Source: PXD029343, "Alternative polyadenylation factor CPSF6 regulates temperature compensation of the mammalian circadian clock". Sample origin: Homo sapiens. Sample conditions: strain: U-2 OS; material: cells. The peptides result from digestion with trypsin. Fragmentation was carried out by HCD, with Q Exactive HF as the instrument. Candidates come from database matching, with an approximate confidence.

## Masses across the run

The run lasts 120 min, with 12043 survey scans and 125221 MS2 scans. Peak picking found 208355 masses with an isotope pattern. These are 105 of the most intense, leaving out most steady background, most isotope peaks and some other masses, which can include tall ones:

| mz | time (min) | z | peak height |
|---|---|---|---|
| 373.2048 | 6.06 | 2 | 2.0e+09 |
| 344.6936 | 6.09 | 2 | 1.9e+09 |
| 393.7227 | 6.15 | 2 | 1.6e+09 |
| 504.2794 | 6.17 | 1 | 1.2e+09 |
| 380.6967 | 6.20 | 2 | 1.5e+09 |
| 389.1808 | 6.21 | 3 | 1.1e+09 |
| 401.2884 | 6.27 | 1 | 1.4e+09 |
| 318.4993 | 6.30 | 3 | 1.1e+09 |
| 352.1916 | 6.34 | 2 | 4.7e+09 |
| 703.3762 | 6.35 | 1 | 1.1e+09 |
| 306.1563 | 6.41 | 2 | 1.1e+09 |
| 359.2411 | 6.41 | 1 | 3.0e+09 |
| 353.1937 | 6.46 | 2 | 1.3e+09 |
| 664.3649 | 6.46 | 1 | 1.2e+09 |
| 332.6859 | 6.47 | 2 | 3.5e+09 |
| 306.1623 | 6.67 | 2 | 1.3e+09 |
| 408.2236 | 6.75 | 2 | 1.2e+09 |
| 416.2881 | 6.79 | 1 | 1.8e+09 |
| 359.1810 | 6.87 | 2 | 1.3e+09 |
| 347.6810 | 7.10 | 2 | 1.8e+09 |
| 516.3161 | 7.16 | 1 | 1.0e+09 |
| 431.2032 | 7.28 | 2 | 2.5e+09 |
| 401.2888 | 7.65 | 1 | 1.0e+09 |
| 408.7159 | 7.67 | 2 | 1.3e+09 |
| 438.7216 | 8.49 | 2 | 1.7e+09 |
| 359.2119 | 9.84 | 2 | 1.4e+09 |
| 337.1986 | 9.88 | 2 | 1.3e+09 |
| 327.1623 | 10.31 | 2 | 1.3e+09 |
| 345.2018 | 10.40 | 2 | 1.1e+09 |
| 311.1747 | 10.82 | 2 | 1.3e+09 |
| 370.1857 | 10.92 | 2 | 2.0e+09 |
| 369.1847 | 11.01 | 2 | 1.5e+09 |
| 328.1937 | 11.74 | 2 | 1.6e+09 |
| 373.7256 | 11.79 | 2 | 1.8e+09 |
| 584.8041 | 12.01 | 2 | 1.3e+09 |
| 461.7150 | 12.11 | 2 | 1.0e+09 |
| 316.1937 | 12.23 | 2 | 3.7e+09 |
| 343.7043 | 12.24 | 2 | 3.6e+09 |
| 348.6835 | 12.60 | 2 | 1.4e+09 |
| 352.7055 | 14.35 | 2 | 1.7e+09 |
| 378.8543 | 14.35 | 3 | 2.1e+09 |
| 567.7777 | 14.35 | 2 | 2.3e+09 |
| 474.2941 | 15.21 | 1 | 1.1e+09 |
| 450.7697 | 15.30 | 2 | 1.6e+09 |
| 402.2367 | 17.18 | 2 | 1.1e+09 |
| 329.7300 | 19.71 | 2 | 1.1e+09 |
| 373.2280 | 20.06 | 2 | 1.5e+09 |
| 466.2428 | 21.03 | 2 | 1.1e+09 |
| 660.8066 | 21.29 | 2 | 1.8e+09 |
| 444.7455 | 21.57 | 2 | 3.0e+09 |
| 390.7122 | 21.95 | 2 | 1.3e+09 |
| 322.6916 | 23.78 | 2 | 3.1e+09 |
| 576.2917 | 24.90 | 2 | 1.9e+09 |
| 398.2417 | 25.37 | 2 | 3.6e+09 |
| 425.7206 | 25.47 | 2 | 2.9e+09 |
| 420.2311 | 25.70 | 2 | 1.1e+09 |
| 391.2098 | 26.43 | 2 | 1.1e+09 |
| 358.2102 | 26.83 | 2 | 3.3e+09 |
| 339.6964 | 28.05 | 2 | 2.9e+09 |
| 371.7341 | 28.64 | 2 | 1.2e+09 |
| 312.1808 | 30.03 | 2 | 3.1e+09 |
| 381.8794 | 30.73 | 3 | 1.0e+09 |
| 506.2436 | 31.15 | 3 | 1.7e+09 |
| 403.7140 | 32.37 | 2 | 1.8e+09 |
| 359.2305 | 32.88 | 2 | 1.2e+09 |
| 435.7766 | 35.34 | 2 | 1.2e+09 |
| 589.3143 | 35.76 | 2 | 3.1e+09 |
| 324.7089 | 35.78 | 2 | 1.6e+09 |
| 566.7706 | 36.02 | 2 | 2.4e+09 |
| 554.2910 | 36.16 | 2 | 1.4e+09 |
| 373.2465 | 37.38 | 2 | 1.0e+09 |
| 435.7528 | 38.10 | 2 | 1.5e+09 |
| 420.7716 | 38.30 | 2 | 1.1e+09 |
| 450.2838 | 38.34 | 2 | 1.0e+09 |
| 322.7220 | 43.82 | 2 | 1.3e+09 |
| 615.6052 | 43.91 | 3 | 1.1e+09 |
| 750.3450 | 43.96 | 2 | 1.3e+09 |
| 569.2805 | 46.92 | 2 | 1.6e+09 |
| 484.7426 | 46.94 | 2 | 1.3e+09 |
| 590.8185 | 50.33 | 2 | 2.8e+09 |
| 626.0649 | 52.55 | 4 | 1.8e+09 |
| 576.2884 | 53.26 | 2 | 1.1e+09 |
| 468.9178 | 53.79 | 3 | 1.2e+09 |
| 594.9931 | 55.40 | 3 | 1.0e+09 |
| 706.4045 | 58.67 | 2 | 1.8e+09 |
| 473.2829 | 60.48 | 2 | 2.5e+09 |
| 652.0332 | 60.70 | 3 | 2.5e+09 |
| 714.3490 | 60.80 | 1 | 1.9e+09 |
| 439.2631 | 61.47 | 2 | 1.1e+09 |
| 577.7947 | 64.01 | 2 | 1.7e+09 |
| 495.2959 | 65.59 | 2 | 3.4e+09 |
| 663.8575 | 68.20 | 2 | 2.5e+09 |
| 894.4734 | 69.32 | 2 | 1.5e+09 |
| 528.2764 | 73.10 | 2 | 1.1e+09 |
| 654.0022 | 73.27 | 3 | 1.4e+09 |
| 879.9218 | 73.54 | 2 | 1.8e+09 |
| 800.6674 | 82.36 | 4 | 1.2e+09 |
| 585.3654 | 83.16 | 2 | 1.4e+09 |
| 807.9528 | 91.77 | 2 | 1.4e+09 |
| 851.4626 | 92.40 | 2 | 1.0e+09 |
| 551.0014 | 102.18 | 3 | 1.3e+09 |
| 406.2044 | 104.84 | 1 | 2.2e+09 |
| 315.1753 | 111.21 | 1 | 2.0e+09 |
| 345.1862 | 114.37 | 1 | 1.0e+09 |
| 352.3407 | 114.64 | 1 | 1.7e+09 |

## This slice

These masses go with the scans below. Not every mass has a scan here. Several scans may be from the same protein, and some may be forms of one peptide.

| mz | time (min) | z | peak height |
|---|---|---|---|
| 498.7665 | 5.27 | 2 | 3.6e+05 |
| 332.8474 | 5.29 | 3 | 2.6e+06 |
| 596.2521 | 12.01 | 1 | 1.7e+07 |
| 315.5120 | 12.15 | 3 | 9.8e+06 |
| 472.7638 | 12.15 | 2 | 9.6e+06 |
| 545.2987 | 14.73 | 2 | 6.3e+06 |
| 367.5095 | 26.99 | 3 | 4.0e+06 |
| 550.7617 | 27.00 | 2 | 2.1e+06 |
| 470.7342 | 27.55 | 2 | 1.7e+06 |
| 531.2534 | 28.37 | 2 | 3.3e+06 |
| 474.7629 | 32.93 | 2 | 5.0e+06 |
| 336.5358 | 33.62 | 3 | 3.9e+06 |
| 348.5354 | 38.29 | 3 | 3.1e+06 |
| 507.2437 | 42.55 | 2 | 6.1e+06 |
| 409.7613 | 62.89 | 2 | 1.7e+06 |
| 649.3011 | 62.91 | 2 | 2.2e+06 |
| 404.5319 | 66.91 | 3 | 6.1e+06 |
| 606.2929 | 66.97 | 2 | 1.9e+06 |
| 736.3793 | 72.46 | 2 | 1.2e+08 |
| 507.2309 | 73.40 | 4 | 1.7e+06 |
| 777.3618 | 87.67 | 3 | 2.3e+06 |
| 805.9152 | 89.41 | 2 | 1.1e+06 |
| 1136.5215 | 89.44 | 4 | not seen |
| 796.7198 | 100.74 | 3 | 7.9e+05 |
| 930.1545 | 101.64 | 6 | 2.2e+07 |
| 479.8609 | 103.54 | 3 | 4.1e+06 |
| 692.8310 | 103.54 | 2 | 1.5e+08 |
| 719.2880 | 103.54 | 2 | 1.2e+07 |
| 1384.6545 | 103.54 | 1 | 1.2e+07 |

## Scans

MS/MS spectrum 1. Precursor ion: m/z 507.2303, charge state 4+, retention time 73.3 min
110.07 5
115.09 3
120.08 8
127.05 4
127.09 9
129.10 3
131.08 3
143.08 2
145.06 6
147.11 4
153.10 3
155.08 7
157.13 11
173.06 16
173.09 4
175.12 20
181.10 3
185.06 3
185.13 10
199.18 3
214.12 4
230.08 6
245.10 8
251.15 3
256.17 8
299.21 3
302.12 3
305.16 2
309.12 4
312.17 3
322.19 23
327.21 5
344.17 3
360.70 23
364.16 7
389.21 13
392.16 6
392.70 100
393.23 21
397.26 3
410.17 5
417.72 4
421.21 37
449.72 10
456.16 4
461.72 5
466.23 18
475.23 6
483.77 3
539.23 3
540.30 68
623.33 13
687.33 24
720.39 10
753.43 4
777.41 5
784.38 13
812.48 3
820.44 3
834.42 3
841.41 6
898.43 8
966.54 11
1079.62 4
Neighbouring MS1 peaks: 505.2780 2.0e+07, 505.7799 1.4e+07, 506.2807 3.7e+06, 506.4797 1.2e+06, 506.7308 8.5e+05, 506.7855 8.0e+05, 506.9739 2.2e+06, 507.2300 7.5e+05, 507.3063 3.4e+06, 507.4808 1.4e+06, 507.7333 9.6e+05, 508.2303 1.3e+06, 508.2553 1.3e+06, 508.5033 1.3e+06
Putative IDs: no confident match

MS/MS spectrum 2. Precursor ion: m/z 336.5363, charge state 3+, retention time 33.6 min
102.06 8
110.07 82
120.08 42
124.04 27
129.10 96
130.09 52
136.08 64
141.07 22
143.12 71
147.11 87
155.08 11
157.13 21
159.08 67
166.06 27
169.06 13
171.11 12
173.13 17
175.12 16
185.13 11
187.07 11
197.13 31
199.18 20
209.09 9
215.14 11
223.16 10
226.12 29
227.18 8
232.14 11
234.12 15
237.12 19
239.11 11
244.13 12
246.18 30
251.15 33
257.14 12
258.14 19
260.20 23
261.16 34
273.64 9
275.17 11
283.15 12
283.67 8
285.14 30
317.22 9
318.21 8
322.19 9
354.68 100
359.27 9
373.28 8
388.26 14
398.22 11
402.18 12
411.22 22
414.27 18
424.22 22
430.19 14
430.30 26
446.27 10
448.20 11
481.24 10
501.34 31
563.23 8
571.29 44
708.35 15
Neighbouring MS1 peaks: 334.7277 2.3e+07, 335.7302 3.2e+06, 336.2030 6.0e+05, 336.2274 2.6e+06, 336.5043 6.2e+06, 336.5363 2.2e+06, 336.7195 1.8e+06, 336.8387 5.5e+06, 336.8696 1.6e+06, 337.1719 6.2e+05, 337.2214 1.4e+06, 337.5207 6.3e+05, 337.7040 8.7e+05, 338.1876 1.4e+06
Putative IDs:
1. LTHELPGIK (confidence 0.99)
Labelled peaks:
- y_1 +K, 147.11
- y_2 +I, 260.20
- y_3 +G, 317.22
- y_4 +P, 414.27
- b_2 +LT, 215.14
- b_4 +HE, 481.24
- y_1-18, 129.10
- y_1-17, 130.09
- b_2-18, 197.13
- imm. E, 102.06
- imm. H, 110.07

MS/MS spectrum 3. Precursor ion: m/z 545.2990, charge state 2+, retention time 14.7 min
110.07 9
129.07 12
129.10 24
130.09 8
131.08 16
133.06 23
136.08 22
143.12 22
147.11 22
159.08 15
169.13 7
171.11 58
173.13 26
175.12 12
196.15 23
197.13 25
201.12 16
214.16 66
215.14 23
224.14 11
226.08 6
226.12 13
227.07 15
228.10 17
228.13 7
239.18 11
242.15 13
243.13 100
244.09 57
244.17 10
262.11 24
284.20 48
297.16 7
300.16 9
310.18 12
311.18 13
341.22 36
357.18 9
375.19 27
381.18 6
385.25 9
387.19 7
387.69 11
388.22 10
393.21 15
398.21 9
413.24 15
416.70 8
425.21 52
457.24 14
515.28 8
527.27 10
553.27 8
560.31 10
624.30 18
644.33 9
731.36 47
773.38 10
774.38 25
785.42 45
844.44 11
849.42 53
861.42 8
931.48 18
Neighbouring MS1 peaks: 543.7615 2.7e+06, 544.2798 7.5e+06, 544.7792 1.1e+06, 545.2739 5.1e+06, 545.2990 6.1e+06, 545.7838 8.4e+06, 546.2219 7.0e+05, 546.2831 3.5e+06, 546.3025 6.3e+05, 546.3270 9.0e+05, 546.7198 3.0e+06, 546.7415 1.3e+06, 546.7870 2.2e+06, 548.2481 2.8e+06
Putative IDs:
1. TVNTVESLAR (confidence 0.80)
Labelled peaks:
- y_1 +R, 175.12
- y_7^2, 388.22
- b_2 +TV, 201.12
- b_5 +NTV, 515.28
- b_6 +E, 644.33
- b_7 +S, 731.36
- b_8 +L, 844.44
- b_3-18, 297.16
- a_2, 173.13

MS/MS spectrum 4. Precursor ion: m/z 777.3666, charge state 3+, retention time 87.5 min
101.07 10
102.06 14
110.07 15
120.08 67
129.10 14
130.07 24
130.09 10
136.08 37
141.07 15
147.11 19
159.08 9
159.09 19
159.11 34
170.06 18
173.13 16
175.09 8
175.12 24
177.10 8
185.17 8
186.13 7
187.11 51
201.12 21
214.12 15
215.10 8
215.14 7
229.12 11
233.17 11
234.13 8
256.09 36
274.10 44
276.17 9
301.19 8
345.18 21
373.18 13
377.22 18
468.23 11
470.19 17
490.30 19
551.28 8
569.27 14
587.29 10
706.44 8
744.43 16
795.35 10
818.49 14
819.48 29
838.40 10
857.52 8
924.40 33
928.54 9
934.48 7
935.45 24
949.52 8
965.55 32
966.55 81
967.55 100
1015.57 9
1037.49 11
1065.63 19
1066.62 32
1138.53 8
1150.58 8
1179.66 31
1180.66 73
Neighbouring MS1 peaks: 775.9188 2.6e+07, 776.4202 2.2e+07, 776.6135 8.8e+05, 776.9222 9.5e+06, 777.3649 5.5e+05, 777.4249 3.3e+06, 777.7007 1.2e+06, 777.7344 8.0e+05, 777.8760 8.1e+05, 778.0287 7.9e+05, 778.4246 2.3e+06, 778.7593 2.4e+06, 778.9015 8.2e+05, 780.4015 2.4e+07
Putative IDs:
1. SVVDSLDIESM[Oxidation]TIEDEYSGPK (confidence 0.90)
Labelled peaks:
- y_1 +K, 147.11
- y_3 +GP, 301.19
- y_5 +YS, 551.28
- y_7 +DE, 795.35
- y_8 +E, 924.40
- y_9 +I, 1037.49
- y_10 +T, 1138.53
- b_2 +SV, 187.11
- y_1-18, 129.10
- y_1-17, 130.09
- a_2, 159.11
- imm. E, 102.06
- imm. Y, 136.08
Looks chimeric with: GTDVNVFNTILTTR, charge 2, m/z 775.92; its peaks: b_2 159.08, y_1 175.12, b_3 274.10, y_2 276.17, b_4 373.18, y_3 377.22, y_4 490.30, y_8 965.55

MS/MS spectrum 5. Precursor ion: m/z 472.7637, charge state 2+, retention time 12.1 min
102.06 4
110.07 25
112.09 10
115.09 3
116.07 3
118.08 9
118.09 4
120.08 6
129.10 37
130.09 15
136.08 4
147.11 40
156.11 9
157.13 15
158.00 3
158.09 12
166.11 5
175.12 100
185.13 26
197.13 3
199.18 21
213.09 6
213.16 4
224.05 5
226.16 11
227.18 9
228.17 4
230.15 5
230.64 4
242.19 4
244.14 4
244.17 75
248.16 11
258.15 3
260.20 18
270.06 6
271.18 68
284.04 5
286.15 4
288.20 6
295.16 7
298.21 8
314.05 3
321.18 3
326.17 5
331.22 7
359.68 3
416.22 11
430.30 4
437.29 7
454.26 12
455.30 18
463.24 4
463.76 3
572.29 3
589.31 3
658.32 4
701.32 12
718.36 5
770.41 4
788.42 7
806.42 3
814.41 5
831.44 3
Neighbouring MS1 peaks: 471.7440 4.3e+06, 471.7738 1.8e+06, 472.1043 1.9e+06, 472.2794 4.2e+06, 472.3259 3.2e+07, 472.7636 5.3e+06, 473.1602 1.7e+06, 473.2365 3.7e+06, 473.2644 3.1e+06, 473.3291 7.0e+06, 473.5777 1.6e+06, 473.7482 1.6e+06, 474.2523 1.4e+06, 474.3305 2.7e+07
Putative IDs:
1. LLEEERR (confidence 0.99)
Labelled peaks:
- y_1 +R, 175.12
- y_2 +R, 331.22
- y_4 +EE, 589.31
- y_4^2, 295.16
- y_5 +E, 718.36
- y_5^2, 359.68
- y_6 +L, 831.44
- y_6^2, 416.22
- b_2 +LL, 227.18
- b_6, 770.41
- y_1-17, 158.09
- y_4-17, 572.29
- y_4-18^2, 286.15
- y_5-17, 701.32
- y_6-17, 814.41
- a_2, 199.18
- prec-18^2, 463.76
- imm. E, 102.06
- imm. R-17, 112.09

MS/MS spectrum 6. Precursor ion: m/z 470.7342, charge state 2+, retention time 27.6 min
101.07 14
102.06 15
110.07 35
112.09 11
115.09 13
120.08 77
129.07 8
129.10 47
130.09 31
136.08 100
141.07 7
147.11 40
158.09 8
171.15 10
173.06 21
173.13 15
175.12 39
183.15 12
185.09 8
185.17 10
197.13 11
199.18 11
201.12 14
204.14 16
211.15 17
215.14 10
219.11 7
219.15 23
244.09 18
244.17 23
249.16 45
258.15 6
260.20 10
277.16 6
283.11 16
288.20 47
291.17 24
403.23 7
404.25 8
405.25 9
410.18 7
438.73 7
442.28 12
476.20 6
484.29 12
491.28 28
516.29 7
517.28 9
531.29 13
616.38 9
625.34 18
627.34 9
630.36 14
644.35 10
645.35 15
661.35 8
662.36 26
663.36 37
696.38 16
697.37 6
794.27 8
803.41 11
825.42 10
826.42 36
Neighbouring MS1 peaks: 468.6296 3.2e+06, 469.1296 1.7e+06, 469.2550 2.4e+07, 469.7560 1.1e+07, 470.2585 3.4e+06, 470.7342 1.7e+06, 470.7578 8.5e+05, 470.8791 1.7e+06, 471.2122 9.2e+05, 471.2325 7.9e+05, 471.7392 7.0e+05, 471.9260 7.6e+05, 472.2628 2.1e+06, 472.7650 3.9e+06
Putative IDs:
1. M[Oxidation]YVQDLR (confidence 0.99)
Labelled peaks:
- y_1 +R, 175.12
- y_2 +L, 288.20
- y_3 +D, 403.23
- y_4 +Q, 531.29
- y_5 +V, 630.36
- b_3 +M[Oxidation]YV, 410.18
- y_1-17, 158.09
- a_2, 283.11
- prec-64^2, 438.73
- imm. Q, 101.07
- imm. R-17, 112.09
- imm. Y, 136.08

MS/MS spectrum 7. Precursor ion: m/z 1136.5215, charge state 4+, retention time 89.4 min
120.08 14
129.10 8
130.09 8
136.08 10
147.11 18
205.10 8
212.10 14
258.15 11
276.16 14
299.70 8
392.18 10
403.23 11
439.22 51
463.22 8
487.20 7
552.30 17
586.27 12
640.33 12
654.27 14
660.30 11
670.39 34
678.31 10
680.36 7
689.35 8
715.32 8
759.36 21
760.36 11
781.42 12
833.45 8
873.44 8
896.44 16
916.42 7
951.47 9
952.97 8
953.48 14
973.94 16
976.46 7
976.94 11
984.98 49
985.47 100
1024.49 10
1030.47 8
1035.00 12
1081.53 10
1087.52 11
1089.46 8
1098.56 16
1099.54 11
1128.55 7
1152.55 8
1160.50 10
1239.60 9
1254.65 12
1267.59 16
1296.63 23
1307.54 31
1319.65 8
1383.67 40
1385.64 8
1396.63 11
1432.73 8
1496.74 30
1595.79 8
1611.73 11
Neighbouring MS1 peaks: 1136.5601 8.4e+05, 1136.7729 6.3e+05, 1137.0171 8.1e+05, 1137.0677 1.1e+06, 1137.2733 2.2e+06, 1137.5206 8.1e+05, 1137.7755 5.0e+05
Putative IDs: unknown

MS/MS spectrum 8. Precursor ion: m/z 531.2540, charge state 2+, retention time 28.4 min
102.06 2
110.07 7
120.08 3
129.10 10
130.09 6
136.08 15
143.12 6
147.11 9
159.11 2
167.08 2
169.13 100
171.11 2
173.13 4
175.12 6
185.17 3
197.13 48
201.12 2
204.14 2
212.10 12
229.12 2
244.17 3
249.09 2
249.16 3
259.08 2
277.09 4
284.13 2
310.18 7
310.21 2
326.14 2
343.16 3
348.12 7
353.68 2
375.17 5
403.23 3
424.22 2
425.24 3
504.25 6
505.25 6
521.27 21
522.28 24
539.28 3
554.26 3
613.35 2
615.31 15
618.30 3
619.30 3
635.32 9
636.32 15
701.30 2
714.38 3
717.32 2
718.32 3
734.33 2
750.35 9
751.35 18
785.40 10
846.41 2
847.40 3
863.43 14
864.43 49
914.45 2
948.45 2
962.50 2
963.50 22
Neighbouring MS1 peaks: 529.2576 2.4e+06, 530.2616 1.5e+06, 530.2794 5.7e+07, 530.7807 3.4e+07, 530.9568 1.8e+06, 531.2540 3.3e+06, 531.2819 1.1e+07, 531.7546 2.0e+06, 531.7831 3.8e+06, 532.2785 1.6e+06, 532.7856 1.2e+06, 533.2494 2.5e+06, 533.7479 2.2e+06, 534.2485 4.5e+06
Putative IDs:
1. M[Oxidation]EAVPDVER (confidence 0.90)
Labelled peaks:
- y_1 +R, 175.12
- y_3 +VE, 403.23
- y_5 +PD, 615.31
- y_6 +V, 714.38
- y_8 +EA, 914.45
- b_2 +M[Oxidation]E, 277.09
- b_3 +A, 348.12
- b_2-18, 259.08
- b_3-64, 284.13
- a_2, 249.09
- imm. E, 102.06

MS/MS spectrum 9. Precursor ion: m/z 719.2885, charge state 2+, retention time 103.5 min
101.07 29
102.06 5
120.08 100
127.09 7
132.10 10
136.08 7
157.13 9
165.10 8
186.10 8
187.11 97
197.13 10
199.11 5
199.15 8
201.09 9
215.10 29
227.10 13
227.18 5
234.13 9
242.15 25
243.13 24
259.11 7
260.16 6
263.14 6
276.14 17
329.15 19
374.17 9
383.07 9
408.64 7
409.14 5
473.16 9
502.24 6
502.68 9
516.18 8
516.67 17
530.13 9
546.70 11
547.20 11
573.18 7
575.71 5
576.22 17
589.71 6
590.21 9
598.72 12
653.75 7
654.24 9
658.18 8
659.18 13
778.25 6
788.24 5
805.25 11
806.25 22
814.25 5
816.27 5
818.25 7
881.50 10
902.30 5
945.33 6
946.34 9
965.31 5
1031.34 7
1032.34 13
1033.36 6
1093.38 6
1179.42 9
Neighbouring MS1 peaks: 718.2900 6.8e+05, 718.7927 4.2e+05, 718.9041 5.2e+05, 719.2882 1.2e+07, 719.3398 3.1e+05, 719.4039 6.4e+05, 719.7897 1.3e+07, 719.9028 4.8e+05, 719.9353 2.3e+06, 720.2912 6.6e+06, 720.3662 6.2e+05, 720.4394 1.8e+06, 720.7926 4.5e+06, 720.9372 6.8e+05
Putative IDs:
1. DVNFEFPEFQL + an iron(III) ion in place of three protons (+52.911 Da) (site open) (confidence 0.90)
Labelled peaks:
- y_1 +L, 132.10
- y_2 +Q, 260.16
- b_2 +DV, 215.10
- b_3 +N, 329.15
- b_5 +FE[Cation:Fe], 658.18
- b_6 +F, 805.25
- b_7 +P, 902.30
- b_8 +E, 1031.34
- y_2-18, 242.15
- y_2-17, 243.13
- y_7-17, 945.33
- a_2, 187.11
- int. FPE, 374.17
- imm. Q, 101.07
- imm. E, 102.06
- imm. F, 120.08

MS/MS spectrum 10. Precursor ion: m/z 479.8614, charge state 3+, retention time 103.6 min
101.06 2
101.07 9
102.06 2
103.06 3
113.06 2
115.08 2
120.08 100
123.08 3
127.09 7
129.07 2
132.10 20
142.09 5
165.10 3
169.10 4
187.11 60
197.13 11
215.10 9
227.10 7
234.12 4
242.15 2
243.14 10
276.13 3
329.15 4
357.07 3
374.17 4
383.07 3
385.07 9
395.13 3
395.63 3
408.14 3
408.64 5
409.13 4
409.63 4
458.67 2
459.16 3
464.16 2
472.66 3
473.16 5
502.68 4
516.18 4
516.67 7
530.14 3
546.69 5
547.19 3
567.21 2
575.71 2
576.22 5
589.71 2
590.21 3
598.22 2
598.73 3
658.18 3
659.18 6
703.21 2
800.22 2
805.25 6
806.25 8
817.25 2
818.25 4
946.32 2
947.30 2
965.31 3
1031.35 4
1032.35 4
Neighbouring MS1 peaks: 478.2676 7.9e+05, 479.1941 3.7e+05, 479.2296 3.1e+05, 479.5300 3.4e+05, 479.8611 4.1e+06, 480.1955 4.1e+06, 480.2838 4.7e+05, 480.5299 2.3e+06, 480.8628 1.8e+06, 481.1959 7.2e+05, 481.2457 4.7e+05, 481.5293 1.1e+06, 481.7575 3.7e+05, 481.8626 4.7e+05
Same neutral mass as scan 9, in a different charge state and at about the same time. The peaks in common include scan 9's b_2, b_3, b_6, b_8 and y_1.
Putative IDs:
1. DVNFEFPEFQL with an iron(III) ion in place of three protons (+52.911 Da) (unlocalised) (confidence 0.90)
Labelled peaks:
- y_1 +L, 132.10
- b_2 +DV, 215.10
- b_3 +N, 329.15
- b_6 +FE[Cation:Fe]F, 805.25
- b_8 +PE, 1031.35
- y_2-18, 242.15
- y_2-17, 243.14
- a_2, 187.11
- int. PE, 227.10
- int. FQ, 276.13
- int. FPE, 374.17
- imm. Q, 101.07
- imm. E, 102.06
- imm. F, 120.08
- b_8 iso1, 1032.35

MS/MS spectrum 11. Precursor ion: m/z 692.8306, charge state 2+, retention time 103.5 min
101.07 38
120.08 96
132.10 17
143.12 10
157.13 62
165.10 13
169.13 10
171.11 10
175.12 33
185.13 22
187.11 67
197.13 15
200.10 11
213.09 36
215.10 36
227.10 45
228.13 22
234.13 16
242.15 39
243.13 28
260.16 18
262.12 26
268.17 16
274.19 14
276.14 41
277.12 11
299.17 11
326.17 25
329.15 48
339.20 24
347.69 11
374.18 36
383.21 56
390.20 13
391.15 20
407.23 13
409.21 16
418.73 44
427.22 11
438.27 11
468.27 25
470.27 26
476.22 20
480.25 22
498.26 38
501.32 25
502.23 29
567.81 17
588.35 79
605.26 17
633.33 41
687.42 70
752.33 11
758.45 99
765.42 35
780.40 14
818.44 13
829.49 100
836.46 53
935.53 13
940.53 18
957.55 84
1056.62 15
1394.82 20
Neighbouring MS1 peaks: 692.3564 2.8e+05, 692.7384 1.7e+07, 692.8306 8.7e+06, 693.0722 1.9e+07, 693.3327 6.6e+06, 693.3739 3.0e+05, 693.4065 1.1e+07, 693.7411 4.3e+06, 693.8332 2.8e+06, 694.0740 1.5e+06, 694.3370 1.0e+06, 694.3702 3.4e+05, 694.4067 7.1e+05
Relative to scan 10, this peptide measures about 52.92 Da lighter. Recurring here: scan 10's b_2, b_3 and y_1. Shifted by that mass: that scan's b_6 to 752.33.
Putative IDs:
1. DVNFEFPEFQL (confidence 0.99)
Labelled peaks:
- y_1 +L, 132.10
- y_2 +Q, 260.16
- y_3 +F, 407.23
- y_5 +PE, 633.33
- y_6 +F, 780.40
- b_2 +DV, 215.10
- b_3 +N, 329.15
- b_4 +F, 476.22
- b_5 +E, 605.26
- b_6 +F, 752.33
- y_2-18, 242.15
- y_2-17, 243.13
- y_3-17, 390.20
- a_2, 187.11
- int. EFP, 374.18
- int. PEFQ, 502.23
- imm. Q, 101.07
- imm. F, 120.08

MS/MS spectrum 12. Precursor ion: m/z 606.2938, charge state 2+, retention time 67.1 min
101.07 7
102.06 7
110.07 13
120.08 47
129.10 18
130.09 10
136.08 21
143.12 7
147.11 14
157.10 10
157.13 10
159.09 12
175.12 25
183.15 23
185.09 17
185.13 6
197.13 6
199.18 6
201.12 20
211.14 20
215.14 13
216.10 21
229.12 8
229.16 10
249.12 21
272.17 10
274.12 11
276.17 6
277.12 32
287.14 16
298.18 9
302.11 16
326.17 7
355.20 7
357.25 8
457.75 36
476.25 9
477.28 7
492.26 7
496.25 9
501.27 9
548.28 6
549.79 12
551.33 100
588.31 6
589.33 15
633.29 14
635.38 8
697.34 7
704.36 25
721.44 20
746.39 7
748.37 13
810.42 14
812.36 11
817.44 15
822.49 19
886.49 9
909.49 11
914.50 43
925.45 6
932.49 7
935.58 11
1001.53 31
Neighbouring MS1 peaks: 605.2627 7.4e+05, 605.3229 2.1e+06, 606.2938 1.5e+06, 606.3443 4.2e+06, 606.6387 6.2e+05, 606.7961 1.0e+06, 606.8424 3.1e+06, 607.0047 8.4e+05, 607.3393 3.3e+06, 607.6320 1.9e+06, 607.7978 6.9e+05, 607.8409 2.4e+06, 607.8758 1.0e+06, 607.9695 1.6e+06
Putative IDs:
1. TNAIDFLM[Oxidation]DR (confidence 0.90)
Labelled peaks:
- y_1 +R, 175.12
- y_5, 697.34
- y_6 +D, 812.36
- y_7 +I, 925.45
- b_2 +TN, 216.10
- b_3 +A, 287.14
- y_6-64, 748.37
- y_8-64, 932.49
- imm. F, 120.08
Looks chimeric with: LPSPLDITAER, charge 2, m/z 606.34; its peaks: b_2 211.14, b_3 298.18, y_4 476.25, y_5 589.33, y_6 704.36, y_7 817.44, y_8 914.50, y_9 1001.53

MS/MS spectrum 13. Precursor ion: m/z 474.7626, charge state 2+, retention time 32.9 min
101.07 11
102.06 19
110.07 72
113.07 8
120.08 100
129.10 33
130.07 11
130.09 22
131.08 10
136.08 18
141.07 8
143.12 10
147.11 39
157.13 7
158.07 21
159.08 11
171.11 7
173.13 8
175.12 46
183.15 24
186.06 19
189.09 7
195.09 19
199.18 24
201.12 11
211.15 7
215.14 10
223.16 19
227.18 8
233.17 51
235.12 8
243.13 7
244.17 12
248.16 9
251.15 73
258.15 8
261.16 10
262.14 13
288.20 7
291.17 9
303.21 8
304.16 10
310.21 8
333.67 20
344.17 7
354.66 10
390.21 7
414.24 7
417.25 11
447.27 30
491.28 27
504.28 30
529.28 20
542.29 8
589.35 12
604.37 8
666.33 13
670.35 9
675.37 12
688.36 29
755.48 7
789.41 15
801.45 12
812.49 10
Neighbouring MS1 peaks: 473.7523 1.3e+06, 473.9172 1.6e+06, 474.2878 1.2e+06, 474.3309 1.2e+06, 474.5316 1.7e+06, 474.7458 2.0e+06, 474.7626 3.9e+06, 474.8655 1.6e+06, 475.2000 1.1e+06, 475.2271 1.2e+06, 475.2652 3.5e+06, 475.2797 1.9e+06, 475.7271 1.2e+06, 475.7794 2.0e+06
Putative IDs:
1. FLGVEVER (confidence 0.95)
Labelled peaks:
- y_1 +R, 175.12
- y_2 +E, 304.16
- y_6, 688.36
- y_7 +L, 801.45
- b_2 +FL, 261.16
- b_4 +GV, 417.25
- y_6-18, 670.35
- a_2, 233.17
- imm. E, 102.06
- imm. F, 120.08

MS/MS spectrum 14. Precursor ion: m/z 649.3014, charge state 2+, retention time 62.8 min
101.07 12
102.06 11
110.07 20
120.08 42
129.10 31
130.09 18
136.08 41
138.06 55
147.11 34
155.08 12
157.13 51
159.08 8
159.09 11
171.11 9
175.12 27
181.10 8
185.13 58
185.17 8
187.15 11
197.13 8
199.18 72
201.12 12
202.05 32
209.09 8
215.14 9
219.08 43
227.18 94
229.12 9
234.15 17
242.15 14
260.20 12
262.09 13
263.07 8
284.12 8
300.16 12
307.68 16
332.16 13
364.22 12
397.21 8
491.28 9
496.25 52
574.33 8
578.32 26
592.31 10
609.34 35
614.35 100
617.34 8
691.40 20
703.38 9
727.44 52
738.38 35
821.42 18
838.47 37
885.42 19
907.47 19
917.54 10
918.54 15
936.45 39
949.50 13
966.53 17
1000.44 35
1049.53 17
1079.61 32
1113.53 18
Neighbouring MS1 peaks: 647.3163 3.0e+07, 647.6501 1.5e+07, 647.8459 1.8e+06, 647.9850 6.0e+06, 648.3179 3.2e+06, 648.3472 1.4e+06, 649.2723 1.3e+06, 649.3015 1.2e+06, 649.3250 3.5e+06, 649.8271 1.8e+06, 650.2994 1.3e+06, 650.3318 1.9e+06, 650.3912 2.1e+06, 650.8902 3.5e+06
Putative IDs:
1. M[Oxidation]NEGFEWQLK (confidence 0.90)
Labelled peaks:
- y_1 +K, 147.11
- y_2 +L, 260.20
- y_4 +WQ, 574.33
- y_5 +E, 703.38
- y_7 +GF, 907.47
- b_2 +M[Oxidation]N, 262.09
- y_1-18, 129.10
- y_1-17, 130.09
- imm. Q, 101.07
- imm. E, 102.06
- imm. F, 120.08
- imm. W, 159.09
Looks chimeric with: LALDM[Oxidation]EISAYR, charge 2, m/z 649.33; its peaks: y_1 175.12, b_2 185.13, y_4 496.25, y_5 609.34, y_6 738.38, y_7 885.42, y_8 1000.44, y_9 1113.53

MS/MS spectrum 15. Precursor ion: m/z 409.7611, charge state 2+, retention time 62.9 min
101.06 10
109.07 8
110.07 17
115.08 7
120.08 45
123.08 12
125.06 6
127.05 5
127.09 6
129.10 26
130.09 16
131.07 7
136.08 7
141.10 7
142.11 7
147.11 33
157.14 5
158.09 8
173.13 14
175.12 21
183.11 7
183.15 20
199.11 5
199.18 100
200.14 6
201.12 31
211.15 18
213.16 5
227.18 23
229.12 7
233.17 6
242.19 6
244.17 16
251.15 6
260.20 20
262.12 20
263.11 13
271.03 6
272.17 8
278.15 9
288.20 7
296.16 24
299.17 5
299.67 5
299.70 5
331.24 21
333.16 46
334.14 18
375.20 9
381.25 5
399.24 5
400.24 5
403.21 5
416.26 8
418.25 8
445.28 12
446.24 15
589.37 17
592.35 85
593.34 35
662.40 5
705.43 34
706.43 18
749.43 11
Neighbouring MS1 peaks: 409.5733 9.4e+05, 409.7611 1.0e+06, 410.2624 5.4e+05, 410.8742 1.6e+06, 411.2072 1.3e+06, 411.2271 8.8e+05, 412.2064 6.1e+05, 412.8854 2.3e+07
Putative IDs:
1. LLFNALK (confidence 0.99)
Labelled peaks:
- y_1 +K, 147.11
- y_2 +L, 260.20
- y_3 +A, 331.24
- y_4 +N, 445.28
- y_5 +F, 592.35
- y_6 +L, 705.43
- b_2 +LL, 227.18
- y_1-18, 129.10
- y_1-17, 130.09
- y_2-18, 242.19
- a_2, 199.18
- int. NAL, 299.17
- int. FNA, 333.16
- int. LFN, 375.20
- int. LFNA, 446.24
- imm. F, 120.08

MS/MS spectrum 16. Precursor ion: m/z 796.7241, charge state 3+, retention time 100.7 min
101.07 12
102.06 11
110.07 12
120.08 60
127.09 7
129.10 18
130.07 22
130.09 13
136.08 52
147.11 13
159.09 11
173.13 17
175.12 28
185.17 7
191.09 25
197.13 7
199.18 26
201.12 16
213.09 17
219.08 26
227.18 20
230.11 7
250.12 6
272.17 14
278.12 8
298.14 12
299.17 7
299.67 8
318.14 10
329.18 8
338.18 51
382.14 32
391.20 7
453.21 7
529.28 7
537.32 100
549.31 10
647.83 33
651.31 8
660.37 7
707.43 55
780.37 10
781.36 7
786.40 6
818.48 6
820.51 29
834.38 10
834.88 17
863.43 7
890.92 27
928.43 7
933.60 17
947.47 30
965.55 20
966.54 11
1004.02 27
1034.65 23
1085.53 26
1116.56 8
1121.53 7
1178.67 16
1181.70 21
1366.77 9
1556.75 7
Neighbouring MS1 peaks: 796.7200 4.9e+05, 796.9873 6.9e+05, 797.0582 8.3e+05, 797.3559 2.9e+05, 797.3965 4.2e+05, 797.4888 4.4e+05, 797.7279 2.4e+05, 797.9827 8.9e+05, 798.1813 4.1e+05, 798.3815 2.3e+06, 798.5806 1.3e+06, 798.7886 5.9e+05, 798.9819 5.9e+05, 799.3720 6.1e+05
Putative IDs:
1. M[Oxidation]AYLLIEEDIRDLAASDDYR (confidence 0.90)
Labelled peaks:
- y_1 +R, 175.12
- y_2 +Y, 338.18
- y_3 +D, 453.21
- y_11^2, 647.83
- y_14^2 +EED, 834.38
- y_15^2 +I, 890.92
- y_16^2 +L, 947.47
- y_17^2 +L, 1004.02
- y_18^2 +Y, 1085.53
- b_2 +M[Oxidation]A, 219.08
- b_3 +Y, 382.14
- b_3-64, 318.14
- a_2, 191.09
- int. AAS, 230.11
- imm. E, 102.06
- imm. Y, 136.08
- y_14^2 iso1, 834.88

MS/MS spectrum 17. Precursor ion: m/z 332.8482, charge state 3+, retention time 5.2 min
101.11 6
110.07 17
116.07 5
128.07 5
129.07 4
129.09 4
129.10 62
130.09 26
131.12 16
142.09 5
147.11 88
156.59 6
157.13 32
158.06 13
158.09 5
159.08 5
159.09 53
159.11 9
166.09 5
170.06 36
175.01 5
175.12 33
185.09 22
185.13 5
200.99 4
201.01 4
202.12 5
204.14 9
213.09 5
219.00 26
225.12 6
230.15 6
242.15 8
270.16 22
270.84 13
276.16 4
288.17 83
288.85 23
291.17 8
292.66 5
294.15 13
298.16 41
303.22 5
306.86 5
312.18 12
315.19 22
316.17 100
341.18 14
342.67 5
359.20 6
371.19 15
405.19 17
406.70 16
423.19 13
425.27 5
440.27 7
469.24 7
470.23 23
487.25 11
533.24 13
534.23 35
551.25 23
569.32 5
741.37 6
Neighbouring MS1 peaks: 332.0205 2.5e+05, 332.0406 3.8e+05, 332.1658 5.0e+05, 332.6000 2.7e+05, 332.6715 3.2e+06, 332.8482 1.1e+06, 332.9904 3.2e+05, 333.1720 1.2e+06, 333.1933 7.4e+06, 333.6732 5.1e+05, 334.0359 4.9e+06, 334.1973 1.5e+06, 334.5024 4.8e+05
Putative IDs:
1. AIAGDEHKR (confidence 0.90)
Labelled peaks:
- y_1 +R, 175.12
- y_2 +K, 303.22
- y_3 +H, 440.27
- y_4 +E, 569.32
- y_5^2 +D, 342.67
- y_6 +G, 741.37
- y_6^2, 371.19
- y_7^2 +A, 406.70
- b_2 +AI, 185.13
- y_1-17, 158.09
- y_4-18^2, 276.16
- a_2, 157.13
- imm. K, 101.11
- imm. H, 110.07

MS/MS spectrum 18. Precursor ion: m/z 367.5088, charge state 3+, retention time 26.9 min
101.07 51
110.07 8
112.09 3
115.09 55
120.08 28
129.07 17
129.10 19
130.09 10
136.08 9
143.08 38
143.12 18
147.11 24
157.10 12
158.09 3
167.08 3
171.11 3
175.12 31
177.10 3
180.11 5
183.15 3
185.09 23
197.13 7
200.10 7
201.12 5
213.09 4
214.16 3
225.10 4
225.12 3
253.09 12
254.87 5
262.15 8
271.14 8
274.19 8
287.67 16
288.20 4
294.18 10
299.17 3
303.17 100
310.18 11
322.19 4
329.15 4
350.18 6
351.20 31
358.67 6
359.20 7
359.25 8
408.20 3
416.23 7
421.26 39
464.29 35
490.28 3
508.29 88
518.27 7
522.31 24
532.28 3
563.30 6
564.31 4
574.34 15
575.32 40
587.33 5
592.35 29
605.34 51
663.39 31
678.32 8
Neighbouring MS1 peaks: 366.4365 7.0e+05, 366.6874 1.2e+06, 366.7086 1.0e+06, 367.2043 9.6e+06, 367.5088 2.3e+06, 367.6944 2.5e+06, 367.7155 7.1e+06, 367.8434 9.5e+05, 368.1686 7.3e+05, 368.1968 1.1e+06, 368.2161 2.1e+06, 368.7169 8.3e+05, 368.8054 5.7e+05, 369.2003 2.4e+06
Putative IDs:
1. GLDHDFGPSR (confidence 0.90)
Labelled peaks:
- y_1 +R, 175.12
- y_2 +S, 262.15
- y_3 +P, 359.20
- y_3^2, 180.11
- y_4 +G, 416.23
- y_5 +F, 563.30
- y_6 +D, 678.32
- y_7^2 +H, 408.20
- b_2 +GL, 171.11
- y_1-17, 158.09
- y_4-17^2, 200.10
- a_2, 143.12
- imm. H, 110.07
- imm. R-17, 112.09
- imm. F, 120.08
Looks chimeric with: AAQLGFK, charge 2, m/z 367.72; its peaks: b_2 143.08, y_1 147.11, b_3 271.14, y_2 294.18, y_3 351.20, y_4 464.29, y_5 592.35, y_6 663.39

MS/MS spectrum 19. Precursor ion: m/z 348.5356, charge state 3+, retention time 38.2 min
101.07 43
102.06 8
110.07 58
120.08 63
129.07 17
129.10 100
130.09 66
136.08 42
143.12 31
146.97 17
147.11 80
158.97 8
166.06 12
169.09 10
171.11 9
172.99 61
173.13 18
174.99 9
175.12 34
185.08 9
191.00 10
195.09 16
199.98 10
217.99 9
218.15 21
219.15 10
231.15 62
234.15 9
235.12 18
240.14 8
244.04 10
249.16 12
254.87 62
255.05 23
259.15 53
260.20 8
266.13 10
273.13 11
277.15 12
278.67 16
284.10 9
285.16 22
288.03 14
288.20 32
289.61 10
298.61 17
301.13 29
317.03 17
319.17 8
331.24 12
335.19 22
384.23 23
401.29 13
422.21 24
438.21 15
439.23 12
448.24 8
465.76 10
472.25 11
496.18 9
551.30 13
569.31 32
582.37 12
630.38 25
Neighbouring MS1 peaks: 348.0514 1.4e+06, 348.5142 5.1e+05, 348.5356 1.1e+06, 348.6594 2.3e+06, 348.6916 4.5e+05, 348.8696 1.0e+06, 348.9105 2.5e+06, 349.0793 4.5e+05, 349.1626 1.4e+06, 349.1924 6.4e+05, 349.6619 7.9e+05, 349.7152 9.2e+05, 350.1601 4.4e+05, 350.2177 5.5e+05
Putative IDs:
1. LYHGLELAK (confidence 0.99)
Labelled peaks:
- y_1 +K, 147.11
- y_2 +A, 218.15
- y_3 +L, 331.24
- y_6 +GLE, 630.38
- y_7^2 +H, 384.23
- y_8^2 +Y, 465.76
- b_2 +LY, 277.15
- y_1-18, 129.10
- y_1-17, 130.09
- y_5-17^2, 278.67
- b_2-18, 259.15
- a_2, 249.16
- imm. E, 102.06
- imm. H, 110.07
- imm. Y, 136.08

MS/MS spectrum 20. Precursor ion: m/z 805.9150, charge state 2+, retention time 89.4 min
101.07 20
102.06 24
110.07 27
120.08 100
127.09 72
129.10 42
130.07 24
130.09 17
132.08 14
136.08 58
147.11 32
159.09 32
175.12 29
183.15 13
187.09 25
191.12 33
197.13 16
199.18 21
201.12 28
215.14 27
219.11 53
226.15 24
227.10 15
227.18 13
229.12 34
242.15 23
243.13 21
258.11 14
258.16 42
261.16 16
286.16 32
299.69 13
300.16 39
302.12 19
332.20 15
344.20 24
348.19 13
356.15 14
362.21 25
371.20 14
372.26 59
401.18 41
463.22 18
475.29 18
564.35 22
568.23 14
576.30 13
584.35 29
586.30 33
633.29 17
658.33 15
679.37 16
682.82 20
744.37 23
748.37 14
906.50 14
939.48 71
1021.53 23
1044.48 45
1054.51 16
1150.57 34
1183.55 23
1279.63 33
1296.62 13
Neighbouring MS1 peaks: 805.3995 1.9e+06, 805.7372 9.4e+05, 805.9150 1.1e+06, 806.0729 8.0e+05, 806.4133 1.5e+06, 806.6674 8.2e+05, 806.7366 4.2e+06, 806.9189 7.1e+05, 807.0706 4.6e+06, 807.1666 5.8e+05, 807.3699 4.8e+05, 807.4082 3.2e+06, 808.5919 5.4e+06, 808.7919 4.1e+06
Putative IDs:
1. AFLEEN[Deamidated]NLDYIIR (confidence 0.95)
Labelled peaks:
- y_1 +R, 175.12
- y_4 +YII, 564.35
- y_5 +D, 679.37
- y_7 +NL, 906.50
- y_8 +N[Deamidated], 1021.53
- y_9 +E, 1150.57
- y_10 +E, 1279.63
- b_2 +AF, 219.11
- b_3 +L, 332.20
- a_2, 191.12
- imm. E, 102.06
- imm. F, 120.08
- imm. Y, 136.08

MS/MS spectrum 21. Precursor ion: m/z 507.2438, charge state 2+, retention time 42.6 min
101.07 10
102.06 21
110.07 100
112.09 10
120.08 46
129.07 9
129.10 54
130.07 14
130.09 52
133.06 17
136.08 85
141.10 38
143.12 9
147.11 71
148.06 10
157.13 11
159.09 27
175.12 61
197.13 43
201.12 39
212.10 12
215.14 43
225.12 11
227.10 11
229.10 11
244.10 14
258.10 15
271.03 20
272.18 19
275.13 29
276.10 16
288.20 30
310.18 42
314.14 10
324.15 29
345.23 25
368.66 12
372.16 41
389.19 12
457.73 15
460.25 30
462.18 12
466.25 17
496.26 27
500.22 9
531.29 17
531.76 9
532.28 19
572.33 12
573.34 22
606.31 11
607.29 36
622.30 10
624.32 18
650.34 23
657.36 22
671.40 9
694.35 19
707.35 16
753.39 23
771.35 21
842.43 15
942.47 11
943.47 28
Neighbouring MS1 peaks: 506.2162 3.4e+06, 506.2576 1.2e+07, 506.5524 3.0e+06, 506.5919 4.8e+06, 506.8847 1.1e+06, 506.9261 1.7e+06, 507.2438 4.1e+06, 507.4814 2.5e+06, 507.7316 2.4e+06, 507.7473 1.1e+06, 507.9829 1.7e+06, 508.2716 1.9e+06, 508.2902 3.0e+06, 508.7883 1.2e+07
Putative IDs:
1. ELM[Oxidation]QWYK (confidence 0.99)
Labelled peaks:
- y_1 +K, 147.11
- y_2 +Y, 310.18
- y_3 +W, 496.26
- y_4 +Q, 624.32
- y_5 +M[Oxidation], 771.35
- y_1-18, 129.10
- y_1-17, 130.09
- y_4-18, 606.31
- y_4-17, 607.29
- y_5-64, 707.35
- b_2-18, 225.12
- b_3-18, 372.16
- b_4-18, 500.22
- a_1, 102.06
- a_2, 215.14
- int. LM[Oxidation]Q, 389.19
- int. M[Oxidation]QW, 462.18
- imm. Q, 101.07
- imm. Y, 136.08
- imm. W, 159.09

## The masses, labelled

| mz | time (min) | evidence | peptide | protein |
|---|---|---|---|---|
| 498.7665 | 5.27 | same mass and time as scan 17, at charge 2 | AIAGDEHKR | PPP5C |
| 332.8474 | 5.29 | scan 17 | AIAGDEHKR | PPP5C |
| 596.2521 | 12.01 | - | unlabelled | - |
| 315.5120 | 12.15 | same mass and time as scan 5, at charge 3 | LLEEERR | ABCF1 (or a close relative) |
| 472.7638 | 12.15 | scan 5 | LLEEERR | ABCF1 (or a close relative) |
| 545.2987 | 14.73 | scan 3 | TVNTVESLAR (uncertain) | OTUD7A, if the peptide is right |
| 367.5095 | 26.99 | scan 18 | GLDHDFGPSR | TJP2 |
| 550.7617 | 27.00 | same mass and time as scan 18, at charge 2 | GLDHDFGPSR | TJP2 |
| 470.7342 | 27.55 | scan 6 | M[Oxidation]YVQDLR | PLEKHG3 |
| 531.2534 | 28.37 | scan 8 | M[Oxidation]EAVPDVER | UBE2O |
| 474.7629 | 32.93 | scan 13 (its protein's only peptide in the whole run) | FLGVEVER | CMTM1 (rests on one peptide) |
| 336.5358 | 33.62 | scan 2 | LTHELPGIK | DNTTIP1 |
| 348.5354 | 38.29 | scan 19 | LYHGLELAK | CDC45 |
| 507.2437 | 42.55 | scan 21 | ELM[Oxidation]QWYK | PPP5C |
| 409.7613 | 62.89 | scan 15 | LLFNALK | UGGT2 |
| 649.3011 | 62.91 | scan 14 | M[Oxidation]NEGFEWQLK | DUSP12 |
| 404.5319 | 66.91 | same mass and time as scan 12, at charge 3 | TNAIDFLM[Oxidation]DR | UGGT2 |
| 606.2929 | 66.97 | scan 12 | TNAIDFLM[Oxidation]DR | UGGT2 |
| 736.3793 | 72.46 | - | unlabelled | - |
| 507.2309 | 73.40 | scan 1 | unlabelled | - |
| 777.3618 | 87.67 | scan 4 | SVVDSLDIESM[Oxidation]TIEDEYSGPK | PPP5C |
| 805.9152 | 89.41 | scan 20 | AFLEEN[Deamidated]NLDYIIR | PPP5C |
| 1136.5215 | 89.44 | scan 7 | unlabelled | - |
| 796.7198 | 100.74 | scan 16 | M[Oxidation]AYLLIEEDIRDLAASDDYR | DNTTIP1 |
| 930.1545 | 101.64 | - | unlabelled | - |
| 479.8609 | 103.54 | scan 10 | DVNFEFPEFQL and an iron(III) ion in place of three protons (+52.911 Da), position not fixed by the fragments | RPS7 |
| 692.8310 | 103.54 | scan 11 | DVNFEFPEFQL | RPS7 |
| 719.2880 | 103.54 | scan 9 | DVNFEFPEFQL, carrying an iron(III) ion in place of three protons (+52.911 Da) at an undetermined site | RPS7 |
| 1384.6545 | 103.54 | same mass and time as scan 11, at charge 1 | DVNFEFPEFQL | RPS7 |

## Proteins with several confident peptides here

- Scans 2 and 16: 2 peptides of Deoxynucleotidyltransferase terminal-interacting protein 1 (DNTTIP1, Q9H147). These scans cover residues 139-147 and 265-284 of its 329 residues.
- Scans 4, 17, 20 and 21: 4 peptides of Serine/threonine-protein phosphatase 5 (PPP5C, P53041). These scans cover residues 151-180, 193-199 and 413-425 of its 499 residues.
- Scans 12 and 15: 2 peptides of UDP-glucose:glycoprotein glucosyltransferase 2 (UGGT2, Q9NYU1). These scans cover residues 666-675 and 757-763 of its 1516 residues.